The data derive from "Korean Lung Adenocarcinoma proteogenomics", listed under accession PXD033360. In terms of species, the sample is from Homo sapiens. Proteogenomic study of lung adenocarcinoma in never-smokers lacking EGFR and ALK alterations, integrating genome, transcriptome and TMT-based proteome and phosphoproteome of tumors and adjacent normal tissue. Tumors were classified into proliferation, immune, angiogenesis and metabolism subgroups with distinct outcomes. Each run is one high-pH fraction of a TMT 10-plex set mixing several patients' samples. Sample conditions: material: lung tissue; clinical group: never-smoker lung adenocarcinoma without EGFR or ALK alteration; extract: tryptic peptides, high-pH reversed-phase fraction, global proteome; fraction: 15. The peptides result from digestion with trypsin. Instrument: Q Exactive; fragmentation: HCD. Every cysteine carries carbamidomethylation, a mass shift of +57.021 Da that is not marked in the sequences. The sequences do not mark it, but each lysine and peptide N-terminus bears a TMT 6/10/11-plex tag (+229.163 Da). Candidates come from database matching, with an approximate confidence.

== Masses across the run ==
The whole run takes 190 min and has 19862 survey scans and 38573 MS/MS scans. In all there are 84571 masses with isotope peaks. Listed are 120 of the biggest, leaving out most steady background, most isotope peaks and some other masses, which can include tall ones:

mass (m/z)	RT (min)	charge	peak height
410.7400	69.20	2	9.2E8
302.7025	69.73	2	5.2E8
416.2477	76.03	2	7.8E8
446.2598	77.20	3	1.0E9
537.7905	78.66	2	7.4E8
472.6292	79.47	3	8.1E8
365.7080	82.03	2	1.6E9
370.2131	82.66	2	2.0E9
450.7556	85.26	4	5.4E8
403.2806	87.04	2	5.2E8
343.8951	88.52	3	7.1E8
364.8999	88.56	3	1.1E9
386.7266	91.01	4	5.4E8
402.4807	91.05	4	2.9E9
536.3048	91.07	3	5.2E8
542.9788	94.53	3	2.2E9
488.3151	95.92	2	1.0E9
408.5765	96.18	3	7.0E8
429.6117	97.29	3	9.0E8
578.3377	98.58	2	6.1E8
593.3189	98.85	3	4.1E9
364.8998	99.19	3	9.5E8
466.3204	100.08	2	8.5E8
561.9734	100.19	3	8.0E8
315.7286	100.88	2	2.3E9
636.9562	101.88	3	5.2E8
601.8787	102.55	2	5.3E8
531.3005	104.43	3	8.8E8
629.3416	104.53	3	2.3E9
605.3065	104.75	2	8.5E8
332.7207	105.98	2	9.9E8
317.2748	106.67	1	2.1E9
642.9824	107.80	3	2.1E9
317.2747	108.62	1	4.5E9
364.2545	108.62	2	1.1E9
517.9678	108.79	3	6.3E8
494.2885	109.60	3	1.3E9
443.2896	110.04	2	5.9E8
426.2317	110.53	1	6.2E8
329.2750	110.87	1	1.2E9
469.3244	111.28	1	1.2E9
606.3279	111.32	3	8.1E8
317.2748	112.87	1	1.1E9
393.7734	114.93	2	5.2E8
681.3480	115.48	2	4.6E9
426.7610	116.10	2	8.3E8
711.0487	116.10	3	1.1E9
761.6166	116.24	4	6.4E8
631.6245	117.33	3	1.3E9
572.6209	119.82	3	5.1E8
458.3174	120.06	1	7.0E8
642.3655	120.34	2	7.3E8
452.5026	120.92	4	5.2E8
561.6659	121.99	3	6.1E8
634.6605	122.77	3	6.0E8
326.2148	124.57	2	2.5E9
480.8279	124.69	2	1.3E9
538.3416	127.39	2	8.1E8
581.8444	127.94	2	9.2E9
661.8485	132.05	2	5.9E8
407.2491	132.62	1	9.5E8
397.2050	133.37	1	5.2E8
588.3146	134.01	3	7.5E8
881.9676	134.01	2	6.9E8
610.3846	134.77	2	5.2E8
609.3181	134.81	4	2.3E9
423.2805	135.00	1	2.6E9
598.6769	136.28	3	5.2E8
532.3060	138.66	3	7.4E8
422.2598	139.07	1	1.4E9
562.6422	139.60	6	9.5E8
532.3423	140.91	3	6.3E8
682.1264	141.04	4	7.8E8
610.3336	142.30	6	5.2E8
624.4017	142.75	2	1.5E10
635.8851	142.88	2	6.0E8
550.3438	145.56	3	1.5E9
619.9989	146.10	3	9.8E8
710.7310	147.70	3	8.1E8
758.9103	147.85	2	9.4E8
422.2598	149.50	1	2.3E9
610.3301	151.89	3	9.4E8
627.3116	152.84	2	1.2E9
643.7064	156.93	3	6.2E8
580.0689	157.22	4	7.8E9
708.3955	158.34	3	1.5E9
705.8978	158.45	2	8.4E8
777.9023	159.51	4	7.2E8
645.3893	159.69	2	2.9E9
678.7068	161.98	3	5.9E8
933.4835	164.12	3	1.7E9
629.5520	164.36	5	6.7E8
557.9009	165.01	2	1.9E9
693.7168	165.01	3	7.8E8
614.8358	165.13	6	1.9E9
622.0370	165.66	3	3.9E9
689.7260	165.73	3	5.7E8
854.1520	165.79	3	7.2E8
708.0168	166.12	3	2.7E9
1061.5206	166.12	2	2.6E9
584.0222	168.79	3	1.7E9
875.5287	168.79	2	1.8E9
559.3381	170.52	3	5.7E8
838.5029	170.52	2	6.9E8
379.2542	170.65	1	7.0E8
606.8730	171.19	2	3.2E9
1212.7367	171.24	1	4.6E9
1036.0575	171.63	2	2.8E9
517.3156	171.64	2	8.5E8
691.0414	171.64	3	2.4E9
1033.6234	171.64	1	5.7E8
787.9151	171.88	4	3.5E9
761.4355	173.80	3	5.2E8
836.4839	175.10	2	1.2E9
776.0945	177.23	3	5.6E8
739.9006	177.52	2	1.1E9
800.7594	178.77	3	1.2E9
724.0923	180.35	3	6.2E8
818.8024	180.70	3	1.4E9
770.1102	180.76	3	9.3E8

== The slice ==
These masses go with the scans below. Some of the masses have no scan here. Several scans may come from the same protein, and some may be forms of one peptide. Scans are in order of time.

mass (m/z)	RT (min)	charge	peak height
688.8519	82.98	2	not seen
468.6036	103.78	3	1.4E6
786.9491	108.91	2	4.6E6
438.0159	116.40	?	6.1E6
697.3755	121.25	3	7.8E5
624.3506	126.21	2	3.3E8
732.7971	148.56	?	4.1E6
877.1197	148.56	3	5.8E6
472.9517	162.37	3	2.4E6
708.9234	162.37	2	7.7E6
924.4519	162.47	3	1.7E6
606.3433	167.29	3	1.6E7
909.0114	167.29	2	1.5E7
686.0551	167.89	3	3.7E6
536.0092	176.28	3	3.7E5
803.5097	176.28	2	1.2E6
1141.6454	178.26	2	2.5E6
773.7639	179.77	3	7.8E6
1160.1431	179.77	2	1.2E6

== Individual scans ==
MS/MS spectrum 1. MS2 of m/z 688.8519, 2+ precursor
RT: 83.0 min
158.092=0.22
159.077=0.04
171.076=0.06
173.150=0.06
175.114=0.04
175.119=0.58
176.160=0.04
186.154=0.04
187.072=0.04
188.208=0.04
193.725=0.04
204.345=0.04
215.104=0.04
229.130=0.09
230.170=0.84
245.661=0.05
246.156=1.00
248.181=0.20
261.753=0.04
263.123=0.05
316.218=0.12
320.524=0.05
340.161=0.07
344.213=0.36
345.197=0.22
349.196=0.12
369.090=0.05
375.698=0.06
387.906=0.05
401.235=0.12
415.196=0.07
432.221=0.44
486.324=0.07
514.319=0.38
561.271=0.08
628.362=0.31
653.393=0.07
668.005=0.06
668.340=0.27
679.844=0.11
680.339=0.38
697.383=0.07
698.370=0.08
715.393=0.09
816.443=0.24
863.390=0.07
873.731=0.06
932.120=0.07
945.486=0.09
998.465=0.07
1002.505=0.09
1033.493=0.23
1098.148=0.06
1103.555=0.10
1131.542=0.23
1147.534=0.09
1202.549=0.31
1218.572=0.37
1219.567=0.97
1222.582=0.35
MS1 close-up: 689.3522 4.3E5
Possible identities:
1) NGLNSTEGEAR - very strong, 99%
Protein: BTB/POZ domain-containing protein KCTD3 (KCTD3, Q9Y597)
Interpreted peaks: 158.092 [y1-NH3]; 159.077 [int EG-CO]; 175.119 [y1]; 187.072 [int EG]; 229.130 [y2-NH3]; 230.170 [whole tag]; 246.156 [y2]; 316.218 [a1]; 344.213 [b1]; 401.235 [b2]; 415.196 [y4-NH3]; 432.221 [y4]; 486.324 [a3]; 514.319 [b3]; 628.362 [b4]; 679.844 [parent-H2O++]; 680.339 [parent-NH3++]; 697.383 [b5-H2O]; 698.370 [b5-NH3]; 715.393 [b5]; 816.443 [b6]; 863.390 [y8]; 945.486 [b7]; 1002.505 [b8]; 1033.493 [y10]; 1103.555 [a9]; 1131.542 [b9]

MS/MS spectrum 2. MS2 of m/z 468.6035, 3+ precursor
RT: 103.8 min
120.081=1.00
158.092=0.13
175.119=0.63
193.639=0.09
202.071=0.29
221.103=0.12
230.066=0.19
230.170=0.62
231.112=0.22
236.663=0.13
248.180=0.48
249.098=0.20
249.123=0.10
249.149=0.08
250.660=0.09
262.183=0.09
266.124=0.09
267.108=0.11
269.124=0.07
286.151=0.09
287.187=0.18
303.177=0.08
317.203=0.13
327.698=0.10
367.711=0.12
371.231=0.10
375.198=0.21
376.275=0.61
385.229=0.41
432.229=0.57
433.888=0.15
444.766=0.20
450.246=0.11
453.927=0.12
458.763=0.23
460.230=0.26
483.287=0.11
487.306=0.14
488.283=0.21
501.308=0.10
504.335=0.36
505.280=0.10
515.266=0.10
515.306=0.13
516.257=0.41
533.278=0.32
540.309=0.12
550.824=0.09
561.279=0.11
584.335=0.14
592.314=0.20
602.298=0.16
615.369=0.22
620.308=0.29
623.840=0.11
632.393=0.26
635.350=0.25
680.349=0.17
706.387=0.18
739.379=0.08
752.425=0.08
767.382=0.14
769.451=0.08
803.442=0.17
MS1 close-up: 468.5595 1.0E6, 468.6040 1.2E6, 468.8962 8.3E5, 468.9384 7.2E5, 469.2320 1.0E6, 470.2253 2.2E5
Possible identities:
1) RNTPAFLAER - very strong, 99%
Protein: Annexin A3 (ANXA3, P12429)
Interpreted peaks: 120.081 [imm(F)]; 158.092 [y1-NH3]; 175.119 [y1]; 193.639 [b1++]; 230.170 [whole tag]; 250.660 [b2++]; 286.151 [y2-H2O]; 375.198 [y3]; 385.229 [b5++]; 450.246 [b6-NH3++]; 458.763 [b6++]; 483.287 [b2-NH3]; 488.283 [y4]; 515.306 [b7++]; 550.824 [b8++]; 584.335 [b3-NH3]; 635.350 [y5]; 706.387 [y6]; 752.425 [b5-NH3]; 769.451 [b5]; 803.442 [y7]

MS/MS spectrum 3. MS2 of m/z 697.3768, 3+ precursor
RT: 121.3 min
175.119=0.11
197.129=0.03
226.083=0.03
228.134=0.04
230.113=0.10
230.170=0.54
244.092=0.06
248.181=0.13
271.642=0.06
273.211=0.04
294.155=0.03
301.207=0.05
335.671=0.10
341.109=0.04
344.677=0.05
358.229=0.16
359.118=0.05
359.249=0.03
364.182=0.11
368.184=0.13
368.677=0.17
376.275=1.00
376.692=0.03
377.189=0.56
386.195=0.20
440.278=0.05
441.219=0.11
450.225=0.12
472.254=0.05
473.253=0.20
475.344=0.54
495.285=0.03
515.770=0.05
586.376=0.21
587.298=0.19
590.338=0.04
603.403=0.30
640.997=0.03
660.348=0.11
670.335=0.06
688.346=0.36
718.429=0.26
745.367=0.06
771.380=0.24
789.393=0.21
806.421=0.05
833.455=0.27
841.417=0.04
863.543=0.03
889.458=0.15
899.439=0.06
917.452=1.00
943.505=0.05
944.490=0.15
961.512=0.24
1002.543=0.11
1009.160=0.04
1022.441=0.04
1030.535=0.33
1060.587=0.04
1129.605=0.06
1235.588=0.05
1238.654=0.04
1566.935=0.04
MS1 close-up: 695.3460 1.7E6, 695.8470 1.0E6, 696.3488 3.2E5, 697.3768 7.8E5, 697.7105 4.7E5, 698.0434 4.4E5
Possible identities:
1) QDNTTQLVQDDQVK - very strong, 99%
Protein: AT-rich interactive domain-containing protein 4A (ARID4A, P29374)
Interpreted peaks: 228.134 [int VQ]; 230.113 [int TQ]; 230.170 [whole tag]; 244.092 [int QD]; 358.229 [b1]; 359.118 [int QDD]; 359.249 [y1-NH3]; 376.275 [y1]; 472.254 [y6-H2O++]; 473.253 [b2]; 475.344 [y2]; 586.376 [y3-NH3]; 587.298 [b3]; 603.403 [y3]; 660.348 [a4]; 670.335 [b4-H2O]; 688.346 [b4]; 718.429 [y4]; 771.380 [b5-H2O]; 789.393 [b5]; 833.455 [y5]; 889.458 [a6]; 899.439 [b6-H2O]; 917.452 [b6]; 943.505 [y6-H2O]; 944.490 [y6-NH3]; 961.512 [y6]; 1002.543 [a7]; 1030.535 [b7]; 1060.587 [y7]; 1129.605 [b8]

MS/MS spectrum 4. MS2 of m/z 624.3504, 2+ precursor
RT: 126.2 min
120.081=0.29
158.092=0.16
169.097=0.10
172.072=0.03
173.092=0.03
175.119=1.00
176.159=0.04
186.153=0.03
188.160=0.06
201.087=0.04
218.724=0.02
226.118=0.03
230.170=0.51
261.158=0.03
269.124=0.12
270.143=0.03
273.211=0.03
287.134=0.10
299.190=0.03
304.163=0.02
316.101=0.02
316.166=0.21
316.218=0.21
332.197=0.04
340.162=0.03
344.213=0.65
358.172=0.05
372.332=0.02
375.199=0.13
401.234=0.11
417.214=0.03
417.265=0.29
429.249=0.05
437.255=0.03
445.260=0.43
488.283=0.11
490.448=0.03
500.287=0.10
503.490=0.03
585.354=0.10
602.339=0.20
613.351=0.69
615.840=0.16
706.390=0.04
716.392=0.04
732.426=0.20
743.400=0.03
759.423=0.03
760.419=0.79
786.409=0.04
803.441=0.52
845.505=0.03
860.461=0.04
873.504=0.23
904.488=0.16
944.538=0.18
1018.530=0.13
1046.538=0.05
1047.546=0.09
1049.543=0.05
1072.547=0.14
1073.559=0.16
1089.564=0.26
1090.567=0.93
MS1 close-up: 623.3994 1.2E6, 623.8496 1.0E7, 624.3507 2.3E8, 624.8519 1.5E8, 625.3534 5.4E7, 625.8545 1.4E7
Compared with scan 2, the neutral mass is about 156.10 Da lighter. Recurring here: scan 2's y1, y3, y4, y6 and y7. Moved by the same mass: scan 2's b5 to 613.351 (b4 here).
Possible identities:
1) NTPAFLAER - very strong, 99%
Protein: Annexin A3 (ANXA3, P12429)
Interpreted peaks: 120.081 [imm(F)]; 158.092 [y1-NH3]; 169.097 [int PA]; 173.092 [int AE-CO]; 175.119 [y1]; 201.087 [int AE]; 230.170 [whole tag]; 261.158 [int FL]; 270.143 [int TPA]; 287.134 [y2-NH3]; 304.163 [y2]; 316.166 [int PAF]; 316.218 [a1]; 332.197 [int AFL]; 344.213 [b1]; 358.172 [y3-NH3]; 375.199 [y3]; 417.214 [int TPAF]; 417.265 [a2]; 429.249 [int PAFL]; 445.260 [b2]; 488.283 [y4]; 500.287 [int PAFLA]; 585.354 [a4]; 613.351 [b4]; 615.840 [parent-NH3++]; 706.390 [y6]; 732.426 [a5]; 743.400 [b5-NH3]; 760.419 [b5]; 786.409 [y7-NH3]; 803.441 [y7]; 845.505 [a6]; 873.504 [b6]; 904.488 [y8]; 944.538 [b7]

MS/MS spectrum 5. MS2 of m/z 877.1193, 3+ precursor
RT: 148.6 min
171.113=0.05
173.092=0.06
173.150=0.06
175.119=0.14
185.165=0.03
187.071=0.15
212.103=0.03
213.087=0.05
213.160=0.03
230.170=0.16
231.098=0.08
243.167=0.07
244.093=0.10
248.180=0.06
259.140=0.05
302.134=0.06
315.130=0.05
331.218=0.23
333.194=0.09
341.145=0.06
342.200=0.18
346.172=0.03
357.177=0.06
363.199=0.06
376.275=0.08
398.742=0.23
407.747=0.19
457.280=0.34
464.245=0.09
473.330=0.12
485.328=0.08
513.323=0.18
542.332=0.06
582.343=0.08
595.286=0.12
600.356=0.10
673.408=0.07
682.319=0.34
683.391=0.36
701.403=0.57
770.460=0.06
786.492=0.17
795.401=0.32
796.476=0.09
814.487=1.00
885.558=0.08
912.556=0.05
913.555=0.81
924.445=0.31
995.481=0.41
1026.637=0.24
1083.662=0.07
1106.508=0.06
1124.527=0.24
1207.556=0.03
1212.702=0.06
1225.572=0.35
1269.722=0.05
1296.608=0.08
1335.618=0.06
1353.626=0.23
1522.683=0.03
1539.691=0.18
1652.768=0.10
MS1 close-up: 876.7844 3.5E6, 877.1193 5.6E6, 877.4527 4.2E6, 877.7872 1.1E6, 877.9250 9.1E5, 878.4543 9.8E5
Possible identities:
1) M[Oxidation]TVSTLVLGEGATEAEISMTSTR - strong, 90%
Protein: Protein AMBP (AMBP, P02760)
Interpreted peaks: 175.119 [y1]; 230.170 [whole tag]; 244.093 [int GEG]; 259.140 [y2-NH3]; 302.134 [int ATE]; 315.130 [int GEGA]; 346.172 [y3-NH3]; 357.177 [int LGEG]; 363.199 [y3]; 464.245 [y4]; 513.323 [b3-CH4SO]; 595.286 [y5]; 600.356 [b4-CH4SO]; 682.319 [y6]; 701.403 [b5-CH4SO]; 795.401 [y7]; 814.487 [b6-CH4SO]; 913.555 [b7-CH4SO]; 924.445 [y8]; 995.481 [y9]; 1026.637 [b8-CH4SO]; 1083.662 [b9-CH4SO]; 1106.508 [y10-H2O]; 1124.527 [y10]; 1207.556 [y11-H2O]; 1212.702 [b10-CH4SO]; 1225.572 [y11]; 1269.722 [b11-CH4SO]; 1296.608 [y12]; 1335.618 [y13-H2O]; 1353.626 [y13]; 1539.691 [y15]; 1652.768 [y16]

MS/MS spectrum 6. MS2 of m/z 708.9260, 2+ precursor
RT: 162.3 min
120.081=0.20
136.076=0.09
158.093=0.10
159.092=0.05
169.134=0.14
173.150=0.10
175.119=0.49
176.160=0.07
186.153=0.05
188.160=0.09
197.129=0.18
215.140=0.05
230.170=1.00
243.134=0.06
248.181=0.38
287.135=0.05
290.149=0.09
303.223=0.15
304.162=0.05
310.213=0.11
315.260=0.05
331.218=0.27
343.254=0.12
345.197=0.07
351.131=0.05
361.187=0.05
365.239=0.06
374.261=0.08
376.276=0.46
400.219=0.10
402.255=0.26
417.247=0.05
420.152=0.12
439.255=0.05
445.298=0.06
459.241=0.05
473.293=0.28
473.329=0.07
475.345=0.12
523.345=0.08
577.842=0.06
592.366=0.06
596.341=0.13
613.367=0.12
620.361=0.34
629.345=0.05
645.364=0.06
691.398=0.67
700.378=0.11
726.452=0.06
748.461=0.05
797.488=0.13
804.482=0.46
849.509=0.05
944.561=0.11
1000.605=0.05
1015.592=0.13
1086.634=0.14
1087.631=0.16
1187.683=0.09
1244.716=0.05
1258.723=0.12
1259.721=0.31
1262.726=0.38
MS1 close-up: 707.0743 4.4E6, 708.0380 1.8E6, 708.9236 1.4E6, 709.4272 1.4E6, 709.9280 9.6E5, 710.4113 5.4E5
Possible identities:
1) TAAFALPVLER - very strong, 99%
Protein: Probable ATP-dependent RNA helicase DDX27 (DDX27, Q96GQ7)
Interpreted peaks: 120.081 [imm(F)]; 158.093 [y1-NH3]; 169.134 [int PV-CO]; 175.119 [y1]; 197.129 [int PV]; 215.140 [int LE-CO]; 230.170 [whole tag]; 243.134 [int LE]; 287.135 [y2-NH3]; 290.149 [int AAF]; 303.223 [a1]; 304.162 [y2]; 310.213 [int LPV]; 331.218 [b1]; 361.187 [int AAFA]; 374.261 [a2]; 400.219 [y3-NH3]; 402.255 [b2]; 417.247 [y3]; 439.255 [int PVLE]; 445.298 [a3]; 473.293 [b3]; 592.366 [a4]; 596.341 [y5-NH3]; 613.367 [y5]; 620.361 [b4]; 691.398 [b5]; 726.452 [y6]; 797.488 [y7]; 804.482 [b6]; 944.561 [y8]; 1000.605 [b8]; 1015.592 [y9]; 1086.634 [y10]; 1087.631 [y10 M+1]

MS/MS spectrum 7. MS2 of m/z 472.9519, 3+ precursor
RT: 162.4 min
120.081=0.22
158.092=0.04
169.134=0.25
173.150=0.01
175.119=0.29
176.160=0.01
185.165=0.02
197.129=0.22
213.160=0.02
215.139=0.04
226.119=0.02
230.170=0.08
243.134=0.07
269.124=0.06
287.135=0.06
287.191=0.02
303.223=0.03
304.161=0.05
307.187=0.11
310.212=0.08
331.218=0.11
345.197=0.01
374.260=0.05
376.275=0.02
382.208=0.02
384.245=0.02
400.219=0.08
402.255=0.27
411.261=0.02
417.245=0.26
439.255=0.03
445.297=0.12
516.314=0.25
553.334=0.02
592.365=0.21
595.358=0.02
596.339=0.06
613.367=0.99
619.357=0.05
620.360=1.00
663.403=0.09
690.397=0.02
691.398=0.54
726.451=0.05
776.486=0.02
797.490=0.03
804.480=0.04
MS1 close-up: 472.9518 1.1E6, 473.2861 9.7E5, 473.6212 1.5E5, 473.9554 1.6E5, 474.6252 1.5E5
Same neutral mass as scan 6, at another charge and at about the same time. Recurring here: that scan's b5, b6, y1, y2, y3, y5, y6 and y7.
Possible identities:
1) TAAFALPVLER - very strong, 99%
Protein: Probable ATP-dependent RNA helicase DDX27 (DDX27, Q96GQ7)
Interpreted peaks: 120.081 [imm(F)]; 158.092 [y1-NH3]; 169.134 [int PV-CO]; 175.119 [y1]; 185.165 [int VL-CO]; 197.129 [int PV]; 213.160 [int VL]; 215.139 [int LE-CO]; 230.170 [whole tag]; 243.134 [int LE]; 287.135 [y2-NH3]; 303.223 [a1]; 304.161 [y2]; 307.187 [y5++]; 310.212 [int LPV]; 331.218 [b1]; 374.260 [a2]; 384.245 [b2-H2O]; 400.219 [y3-NH3]; 402.255 [b2]; 417.245 [y3]; 439.255 [int PVLE]; 445.297 [a3]; 516.314 [y4]; 592.365 [a4]; 595.358 [y5-H2O]; 596.339 [y5-NH3]; 613.367 [y5]; 620.360 [b4]; 663.403 [a5]; 691.398 [b5]; 726.451 [y6]; 776.486 [a6]; 797.490 [y7]; 804.480 [b6]

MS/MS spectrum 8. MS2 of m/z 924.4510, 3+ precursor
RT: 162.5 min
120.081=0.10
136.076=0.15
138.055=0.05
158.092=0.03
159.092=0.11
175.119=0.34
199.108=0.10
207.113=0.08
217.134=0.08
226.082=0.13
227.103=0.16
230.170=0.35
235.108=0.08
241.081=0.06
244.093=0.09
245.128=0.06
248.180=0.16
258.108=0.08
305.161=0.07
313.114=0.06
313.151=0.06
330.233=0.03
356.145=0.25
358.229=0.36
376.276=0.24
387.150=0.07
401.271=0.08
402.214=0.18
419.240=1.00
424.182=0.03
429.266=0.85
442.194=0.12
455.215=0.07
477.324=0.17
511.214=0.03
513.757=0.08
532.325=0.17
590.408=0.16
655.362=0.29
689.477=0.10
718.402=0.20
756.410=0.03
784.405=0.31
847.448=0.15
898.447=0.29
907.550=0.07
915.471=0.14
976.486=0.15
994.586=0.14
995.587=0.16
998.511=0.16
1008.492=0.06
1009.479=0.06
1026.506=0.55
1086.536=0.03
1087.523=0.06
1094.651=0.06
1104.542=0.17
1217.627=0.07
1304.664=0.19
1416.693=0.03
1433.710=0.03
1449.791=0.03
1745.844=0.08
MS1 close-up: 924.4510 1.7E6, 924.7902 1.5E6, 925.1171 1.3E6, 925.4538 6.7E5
Possible identities:
1) QAPEENQPTNESLQEEWIPFR - very strong, 99%
Protein: Platelet-activating factor acetylhydrolase 2, cytoplasmic (PAFAH2, Q99487)
Interpreted peaks: 120.081 [imm(F)]; 158.092 [y1-NH3]; 159.092 [imm(W)]; 175.119 [y1]; 199.108 [int PT]; 217.134 [int PF-CO]; 226.082 [int EN-H2O]; 227.103 [int PE]; 230.170 [whole tag]; 244.093 [int EN]; 245.128 [int PF]; 258.108 [int QE]; 305.161 [y2-NH3]; 313.151 [int PTN]; 330.233 [a1]; 356.145 [int PEE]; 358.229 [b1]; 387.150 [int QEE]; 401.271 [a2]; 402.214 [y3-NH3]; 419.240 [y3]; 429.266 [b2]; 442.194 [int PTNE]; 532.325 [y4]; 655.362 [b4]; 718.402 [y5]; 756.410 [a5]; 784.405 [b5]; 847.448 [y6]; 898.447 [b6]; 976.486 [y7]; 998.511 [a7]; 1008.492 [b7-H2O]; 1009.479 [b7-NH3]; 1026.506 [b7]; 1086.536 [y8-H2O]; 1087.523 [y8-NH3]; 1104.542 [y8]; 1217.627 [y9]; 1304.664 [y10]; 1433.710 [y11]; 1745.844 [y14]

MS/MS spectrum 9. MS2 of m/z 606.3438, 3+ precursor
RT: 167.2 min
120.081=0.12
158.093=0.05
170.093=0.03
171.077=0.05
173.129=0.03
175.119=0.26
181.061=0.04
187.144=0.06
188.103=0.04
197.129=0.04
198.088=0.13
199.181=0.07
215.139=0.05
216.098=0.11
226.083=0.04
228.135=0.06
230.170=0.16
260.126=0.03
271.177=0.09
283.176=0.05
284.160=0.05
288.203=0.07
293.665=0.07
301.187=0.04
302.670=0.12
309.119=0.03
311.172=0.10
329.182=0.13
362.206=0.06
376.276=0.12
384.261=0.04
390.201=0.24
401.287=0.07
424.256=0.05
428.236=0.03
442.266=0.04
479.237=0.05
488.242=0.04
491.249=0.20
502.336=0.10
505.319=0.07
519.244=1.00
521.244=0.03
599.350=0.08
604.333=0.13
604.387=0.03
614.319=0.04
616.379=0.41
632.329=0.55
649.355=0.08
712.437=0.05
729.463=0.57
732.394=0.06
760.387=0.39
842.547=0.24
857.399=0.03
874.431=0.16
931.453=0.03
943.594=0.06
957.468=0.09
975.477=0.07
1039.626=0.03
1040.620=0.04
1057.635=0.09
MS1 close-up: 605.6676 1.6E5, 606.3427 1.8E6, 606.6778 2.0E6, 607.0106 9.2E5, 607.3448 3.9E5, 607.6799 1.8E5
Possible identities:
1) CEIQNTLINTLIR - very strong, 99%
Protein: Short/branched chain specific acyl-CoA dehydrogenase, mitochondrial (ACADSB, P45954)
Interpreted peaks: 158.093 [y1-NH3]; 175.119 [y1]; 187.144 [int TL-CO]; 188.103 [int NT-CO]; 197.129 [int TL-H2O]; 198.088 [int NT-H2O]; 215.139 [int TL]; 216.098 [int NT]; 228.135 [int IN]; 230.170 [whole tag]; 271.177 [y2-NH3]; 288.203 [y2]; 311.172 [int NTL-H2O]; 329.182 [int NTL]; 362.206 [a1]; 384.261 [y3-NH3]; 390.201 [b1]; 401.287 [y3]; 442.266 [int NTLI]; 491.249 [a2]; 502.336 [y4]; 519.244 [b2]; 599.350 [y5-NH3]; 604.333 [a3]; 614.319 [b3-H2O]; 616.379 [y5]; 632.329 [b3]; 712.437 [y6-NH3]; 729.463 [y6]; 732.394 [a4]; 760.387 [b4]; 842.547 [y7]; 857.399 [b5-NH3]; 874.431 [b5]; 943.594 [y8]; 957.468 [b6-H2O]; 975.477 [b6]; 1039.626 [y9-H2O]; 1040.620 [y9-NH3]; 1057.635 [y9]

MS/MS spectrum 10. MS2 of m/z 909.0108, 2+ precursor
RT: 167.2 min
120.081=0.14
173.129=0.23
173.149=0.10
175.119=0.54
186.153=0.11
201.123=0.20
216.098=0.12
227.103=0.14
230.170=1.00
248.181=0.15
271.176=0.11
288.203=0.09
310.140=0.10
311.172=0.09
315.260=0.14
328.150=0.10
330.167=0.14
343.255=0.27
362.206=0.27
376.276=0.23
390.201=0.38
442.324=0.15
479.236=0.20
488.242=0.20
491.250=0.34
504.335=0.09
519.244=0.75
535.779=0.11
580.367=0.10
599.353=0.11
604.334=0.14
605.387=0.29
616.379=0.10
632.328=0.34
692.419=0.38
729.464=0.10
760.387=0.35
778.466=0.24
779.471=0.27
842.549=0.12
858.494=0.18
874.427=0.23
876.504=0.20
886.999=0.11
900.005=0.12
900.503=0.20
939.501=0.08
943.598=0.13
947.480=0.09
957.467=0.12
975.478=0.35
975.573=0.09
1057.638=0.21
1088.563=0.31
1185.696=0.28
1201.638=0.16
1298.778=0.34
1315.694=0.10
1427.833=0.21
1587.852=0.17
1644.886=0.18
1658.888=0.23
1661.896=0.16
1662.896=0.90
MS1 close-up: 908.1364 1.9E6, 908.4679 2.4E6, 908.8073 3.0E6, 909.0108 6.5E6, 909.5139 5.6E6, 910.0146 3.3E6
Same neutral mass as scan 9, in a different charge state and at about the same time. The peaks in common include scan 9's b6, y1, y2, y5, y6, y7, y8 and y9.
Possible identities:
1) CEIQNTLINTLIR - very strong, 99%
Protein: Short/branched chain specific acyl-CoA dehydrogenase, mitochondrial (ACADSB, P45954)
Interpreted peaks: 175.119 [y1]; 216.098 [int NT]; 230.170 [whole tag]; 271.176 [y2-NH3]; 288.203 [y2]; 362.206 [a1]; 390.201 [b1]; 491.250 [a2]; 519.244 [b2]; 599.353 [y5-NH3]; 604.334 [a3]; 616.379 [y5]; 632.328 [b3]; 729.464 [y6]; 760.387 [b4]; 842.549 [y7]; 874.427 [b5]; 900.005 [parent-H2O++]; 900.503 [parent-NH3++]; 943.598 [y8]; 947.480 [a6]; 957.467 [b6-H2O]; 975.478 [b6]; 1057.638 [y9]; 1088.563 [b7]; 1185.696 [y10]; 1201.638 [b8]; 1298.778 [y11]; 1315.694 [b9]; 1427.833 [y12]

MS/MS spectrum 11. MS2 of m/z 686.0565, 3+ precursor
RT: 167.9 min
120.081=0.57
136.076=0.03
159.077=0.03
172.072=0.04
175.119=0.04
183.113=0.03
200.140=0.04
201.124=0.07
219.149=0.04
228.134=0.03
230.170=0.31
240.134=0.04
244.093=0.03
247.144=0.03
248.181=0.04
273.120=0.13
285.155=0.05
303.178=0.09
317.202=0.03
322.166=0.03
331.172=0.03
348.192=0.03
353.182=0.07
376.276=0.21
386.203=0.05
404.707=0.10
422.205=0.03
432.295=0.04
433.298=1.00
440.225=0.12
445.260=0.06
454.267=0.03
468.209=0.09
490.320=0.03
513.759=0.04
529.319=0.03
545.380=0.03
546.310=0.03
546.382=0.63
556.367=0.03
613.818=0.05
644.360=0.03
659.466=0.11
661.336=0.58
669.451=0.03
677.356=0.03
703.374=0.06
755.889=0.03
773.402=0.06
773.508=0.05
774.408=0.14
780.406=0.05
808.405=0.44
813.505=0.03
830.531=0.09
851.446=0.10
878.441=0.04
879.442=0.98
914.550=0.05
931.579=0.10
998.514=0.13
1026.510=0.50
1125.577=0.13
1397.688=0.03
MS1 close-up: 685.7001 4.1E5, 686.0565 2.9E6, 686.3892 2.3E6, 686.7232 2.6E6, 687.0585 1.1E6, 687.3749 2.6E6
Possible identities:
1) SQTDFAFVTGNLIGK - very strong, 99%
Protein: Platelet-activating factor acetylhydrolase 2, cytoplasmic (PAFAH2, Q99487)
Interpreted peaks: 120.081 [imm(F)]; 159.077 [int TG]; 172.072 [int GN]; 183.113 [int VT-H2O]; 200.140 [int NL-CO]; 201.124 [int VT]; 219.149 [int FV-CO]; 228.134 [int NL]; 230.170 [whole tag]; 247.144 [int FV]; 273.120 [int TGN]; 285.155 [int GNL]; 317.202 [b1]; 348.192 [int FVT]; 376.276 [y1]; 386.203 [int TGNL]; 433.298 [y2]; 445.260 [b2]; 546.310 [b3]; 546.382 [y3]; 659.466 [y4]; 661.336 [b4]; 773.508 [y5]; 780.406 [a5]; 808.405 [b5]; 813.505 [y6-NH3]; 830.531 [y6]; 851.446 [a6]; 879.442 [b6]; 914.550 [y7-NH3]; 931.579 [y7]; 998.514 [a7]; 1026.510 [b7]; 1125.577 [b8]; 1397.688 [b11]

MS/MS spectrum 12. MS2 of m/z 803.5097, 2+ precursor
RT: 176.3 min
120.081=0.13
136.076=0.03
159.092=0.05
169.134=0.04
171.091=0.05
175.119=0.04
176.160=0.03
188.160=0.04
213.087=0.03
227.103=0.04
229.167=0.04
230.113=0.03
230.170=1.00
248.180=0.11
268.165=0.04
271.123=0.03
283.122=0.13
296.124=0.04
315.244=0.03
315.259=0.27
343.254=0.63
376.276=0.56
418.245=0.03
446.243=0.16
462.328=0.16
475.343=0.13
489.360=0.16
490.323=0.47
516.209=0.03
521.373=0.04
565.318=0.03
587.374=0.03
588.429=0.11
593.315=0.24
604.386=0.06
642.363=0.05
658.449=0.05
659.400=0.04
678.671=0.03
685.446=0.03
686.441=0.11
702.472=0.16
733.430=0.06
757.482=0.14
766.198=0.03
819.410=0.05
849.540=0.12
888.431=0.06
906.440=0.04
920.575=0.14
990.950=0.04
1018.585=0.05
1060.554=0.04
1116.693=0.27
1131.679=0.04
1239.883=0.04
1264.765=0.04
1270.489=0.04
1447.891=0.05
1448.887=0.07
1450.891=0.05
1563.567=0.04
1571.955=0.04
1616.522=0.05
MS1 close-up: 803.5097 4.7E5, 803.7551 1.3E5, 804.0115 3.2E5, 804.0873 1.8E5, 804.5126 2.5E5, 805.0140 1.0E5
Possible identities:
1) LFPVAFNLVK - very strong, 99%
Protein: SEC14-like protein 4 (SEC14L4, Q9UDX3)
Interpreted peaks: 120.081 [imm(F)]; 230.170 [whole tag]; 268.165 [int PVA]; 315.259 [a1]; 343.254 [b1]; 376.276 [y1]; 446.243 [int AFNL]; 462.328 [a2]; 475.343 [y2]; 490.323 [b2]; 587.374 [b3]; 588.429 [y3]; 642.363 [int PVAFNL]; 658.449 [a4]; 685.446 [y4-NH3]; 686.441 [b4]; 702.472 [y4]; 757.482 [b5]; 849.540 [y5]; 920.575 [y6]; 1018.585 [b7]; 1116.693 [y8]; 1131.679 [b8]

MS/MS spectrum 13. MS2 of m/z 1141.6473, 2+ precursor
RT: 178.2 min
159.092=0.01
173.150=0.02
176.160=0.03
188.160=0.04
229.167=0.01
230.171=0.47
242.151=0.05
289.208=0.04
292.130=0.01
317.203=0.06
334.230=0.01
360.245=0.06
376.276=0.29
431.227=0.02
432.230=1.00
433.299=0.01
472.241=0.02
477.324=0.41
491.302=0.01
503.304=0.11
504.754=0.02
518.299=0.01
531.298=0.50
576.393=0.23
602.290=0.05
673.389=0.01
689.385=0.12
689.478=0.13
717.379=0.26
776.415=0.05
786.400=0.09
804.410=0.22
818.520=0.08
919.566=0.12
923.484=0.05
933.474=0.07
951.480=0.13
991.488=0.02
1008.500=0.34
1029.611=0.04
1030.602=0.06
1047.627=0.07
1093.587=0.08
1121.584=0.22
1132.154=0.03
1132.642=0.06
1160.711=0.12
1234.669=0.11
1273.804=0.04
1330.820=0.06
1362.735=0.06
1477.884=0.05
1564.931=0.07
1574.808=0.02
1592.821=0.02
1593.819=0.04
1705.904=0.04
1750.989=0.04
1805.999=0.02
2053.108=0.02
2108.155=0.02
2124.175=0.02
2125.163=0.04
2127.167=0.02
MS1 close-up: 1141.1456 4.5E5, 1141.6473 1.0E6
Possible identities:
1) SDVWSFGILQTELVTK selected as M+1 - very strong, 99%
Protein: Tyrosine-protein kinase Yes (YES1, P07947)
Interpreted peaks: 159.092 [imm(W)]; 230.171 [whole tag]; 242.151 [int LQ]; 289.208 [a1]; 292.130 [int SFG]; 317.203 [b1]; 376.276 [y1]; 432.230 [b2]; 472.241 [int LQTE]; 477.324 [y2]; 503.304 [a3]; 531.298 [b3]; 576.393 [y3]; 689.385 [a4]; 689.478 [y4]; 717.379 [b4]; 776.415 [a5]; 786.400 [b5-H2O]; 804.410 [b5]; 818.520 [y5]; 919.566 [y6]; 923.484 [a6]; 933.474 [b6-H2O]; 951.480 [b6]; 1008.500 [b7]; 1029.611 [y7-H2O]; 1030.602 [y7-NH3]; 1047.627 [y7]; 1093.587 [a8]; 1121.584 [b8]; 1132.642 [parent-NH3++]; 1160.711 [y8]; 1234.669 [b9]; 1273.804 [y9]; 1330.820 [y10]; 1362.735 [b10]; 1477.884 [y11]; 1564.931 [y12]; 1574.808 [b12-H2O]; 1592.821 [b12]; 1593.819 [b12 M+1]; 1705.904 [b13]; 1750.989 [y13]

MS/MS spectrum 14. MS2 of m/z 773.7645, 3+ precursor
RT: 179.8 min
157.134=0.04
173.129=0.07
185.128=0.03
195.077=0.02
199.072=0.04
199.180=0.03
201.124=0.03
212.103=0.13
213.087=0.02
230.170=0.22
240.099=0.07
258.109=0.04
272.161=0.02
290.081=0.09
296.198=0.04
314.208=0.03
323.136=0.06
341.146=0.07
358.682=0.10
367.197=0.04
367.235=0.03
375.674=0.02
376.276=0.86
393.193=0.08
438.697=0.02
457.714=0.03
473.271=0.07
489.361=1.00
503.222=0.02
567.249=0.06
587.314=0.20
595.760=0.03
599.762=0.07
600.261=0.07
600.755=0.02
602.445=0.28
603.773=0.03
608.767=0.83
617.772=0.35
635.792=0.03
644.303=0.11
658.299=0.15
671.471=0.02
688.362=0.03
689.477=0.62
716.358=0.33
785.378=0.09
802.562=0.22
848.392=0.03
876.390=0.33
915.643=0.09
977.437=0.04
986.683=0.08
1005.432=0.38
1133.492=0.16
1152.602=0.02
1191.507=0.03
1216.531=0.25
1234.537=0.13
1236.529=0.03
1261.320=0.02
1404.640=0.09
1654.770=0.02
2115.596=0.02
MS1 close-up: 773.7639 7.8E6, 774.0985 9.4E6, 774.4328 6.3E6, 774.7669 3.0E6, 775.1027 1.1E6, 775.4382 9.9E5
Possible identities:
1) GWNECEQTVALLSLLK - very strong, 99%
Protein: Protein Smaug homolog 1 (SAMD4A, Q9UPU9) (or a close relative)
Interpreted peaks: 157.134 [int AL-CO]; 173.129 [int TV-CO]; 185.128 [int AL]; 201.124 [int TV]; 230.170 [whole tag]; 240.099 [int EQ-H2O]; 258.109 [int EQ]; 272.161 [int TVA]; 290.081 [int EC]; 296.198 [int LLS-H2O]; 314.208 [int LLS]; 376.276 [y1]; 473.271 [b2]; 489.361 [y2]; 587.314 [b3]; 602.445 [y3]; 671.471 [y4-H2O]; 688.362 [a4]; 689.477 [y4]; 716.358 [b4]; 802.562 [y5]; 848.392 [a5]; 876.390 [b5]; 915.643 [y6]; 977.437 [a6]; 986.683 [y7]; 1005.432 [b6]; 1133.492 [b7]; 1216.531 [b8-H2O]; 1234.537 [b8]; 1404.640 [b10]

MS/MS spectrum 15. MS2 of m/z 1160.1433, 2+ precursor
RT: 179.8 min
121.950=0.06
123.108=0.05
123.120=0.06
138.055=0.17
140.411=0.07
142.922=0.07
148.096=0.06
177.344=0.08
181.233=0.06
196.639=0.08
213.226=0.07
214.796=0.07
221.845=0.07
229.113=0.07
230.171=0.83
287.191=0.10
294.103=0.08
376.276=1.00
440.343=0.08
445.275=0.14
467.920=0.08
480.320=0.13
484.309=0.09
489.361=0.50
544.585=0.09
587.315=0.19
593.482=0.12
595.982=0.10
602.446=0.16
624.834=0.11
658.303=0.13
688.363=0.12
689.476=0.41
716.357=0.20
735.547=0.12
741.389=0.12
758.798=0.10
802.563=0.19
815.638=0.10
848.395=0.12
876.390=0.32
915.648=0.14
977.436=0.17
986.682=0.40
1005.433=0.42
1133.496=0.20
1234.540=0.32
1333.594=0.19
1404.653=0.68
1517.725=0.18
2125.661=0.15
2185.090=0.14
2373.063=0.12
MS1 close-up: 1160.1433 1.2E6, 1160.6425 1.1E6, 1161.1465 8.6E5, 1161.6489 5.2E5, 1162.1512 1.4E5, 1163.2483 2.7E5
The same neutral mass as scan 14, in a different charge state and at about the same time. The peaks in common include that scan's b10, y1, y2, y3, y4, y5, y6 and y7.
Possible identities:
1) GWNECEQTVALLSLLK - very strong, 99%
Protein: Protein Smaug homolog 1 (SAMD4A, Q9UPU9) (or a close relative)
Interpreted peaks: 230.171 [whole tag]; 287.191 [b1]; 376.276 [y1]; 445.275 [a2]; 489.361 [y2]; 587.315 [b3]; 602.446 [y3]; 688.363 [a4]; 689.476 [y4]; 716.357 [b4]; 802.563 [y5]; 848.395 [a5]; 876.390 [b5]; 915.648 [y6]; 977.436 [a6]; 986.682 [y7]; 1005.433 [b6]; 1133.496 [b7]; 1234.540 [b8]; 1333.594 [b9]; 1404.653 [b10]; 1517.725 [b11]

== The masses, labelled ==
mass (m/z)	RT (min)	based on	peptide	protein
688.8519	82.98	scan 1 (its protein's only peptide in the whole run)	NGLNSTEGEAR	KCTD3 (rests on one peptide)
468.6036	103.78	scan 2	RNTPAFLAER	ANXA3
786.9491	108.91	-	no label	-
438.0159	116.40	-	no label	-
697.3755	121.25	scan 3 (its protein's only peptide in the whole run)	QDNTTQLVQDDQVK	ARID4A (rests on one peptide)
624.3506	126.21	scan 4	NTPAFLAER	ANXA3
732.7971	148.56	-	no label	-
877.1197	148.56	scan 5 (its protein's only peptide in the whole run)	M[Oxidation]TVSTLVLGEGATEAEISMTSTR	AMBP (rests on one peptide)
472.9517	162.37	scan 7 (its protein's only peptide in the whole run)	TAAFALPVLER	DDX27 (rests on one peptide)
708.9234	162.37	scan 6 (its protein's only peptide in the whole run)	TAAFALPVLER	DDX27 (rests on one peptide)
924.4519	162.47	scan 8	QAPEENQPTNESLQEEWIPFR	PAFAH2
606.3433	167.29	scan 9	CEIQNTLINTLIR	ACADSB
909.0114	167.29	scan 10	CEIQNTLINTLIR	ACADSB
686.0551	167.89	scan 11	SQTDFAFVTGNLIGK	PAFAH2
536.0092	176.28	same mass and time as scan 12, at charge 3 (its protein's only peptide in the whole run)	LFPVAFNLVK	SEC14L4 (rests on one peptide)
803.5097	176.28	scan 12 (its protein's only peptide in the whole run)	LFPVAFNLVK	SEC14L4 (rests on one peptide)
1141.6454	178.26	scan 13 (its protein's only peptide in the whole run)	SDVWSFGILQTELVTK selected as M+1	YES1 (rests on one peptide)
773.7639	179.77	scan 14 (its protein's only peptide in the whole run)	GWNECEQTVALLSLLK	SAMD4A (or a close relative) (rests on one peptide)
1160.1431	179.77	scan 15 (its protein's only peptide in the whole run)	GWNECEQTVALLSLLK	SAMD4A (or a close relative) (rests on one peptide)

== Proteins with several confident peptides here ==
- Scans 2 and 4: 2 peptides of Annexin A3 (ANXA3, P12429). These scans cover residues 248-257 of its 323 residues.
- Scans 8 and 11: 2 peptides of Platelet-activating factor acetylhydrolase 2, cytoplasmic (PAFAH2, Q99487). These scans cover residues 149-169 and 316-330 of its 392 residues.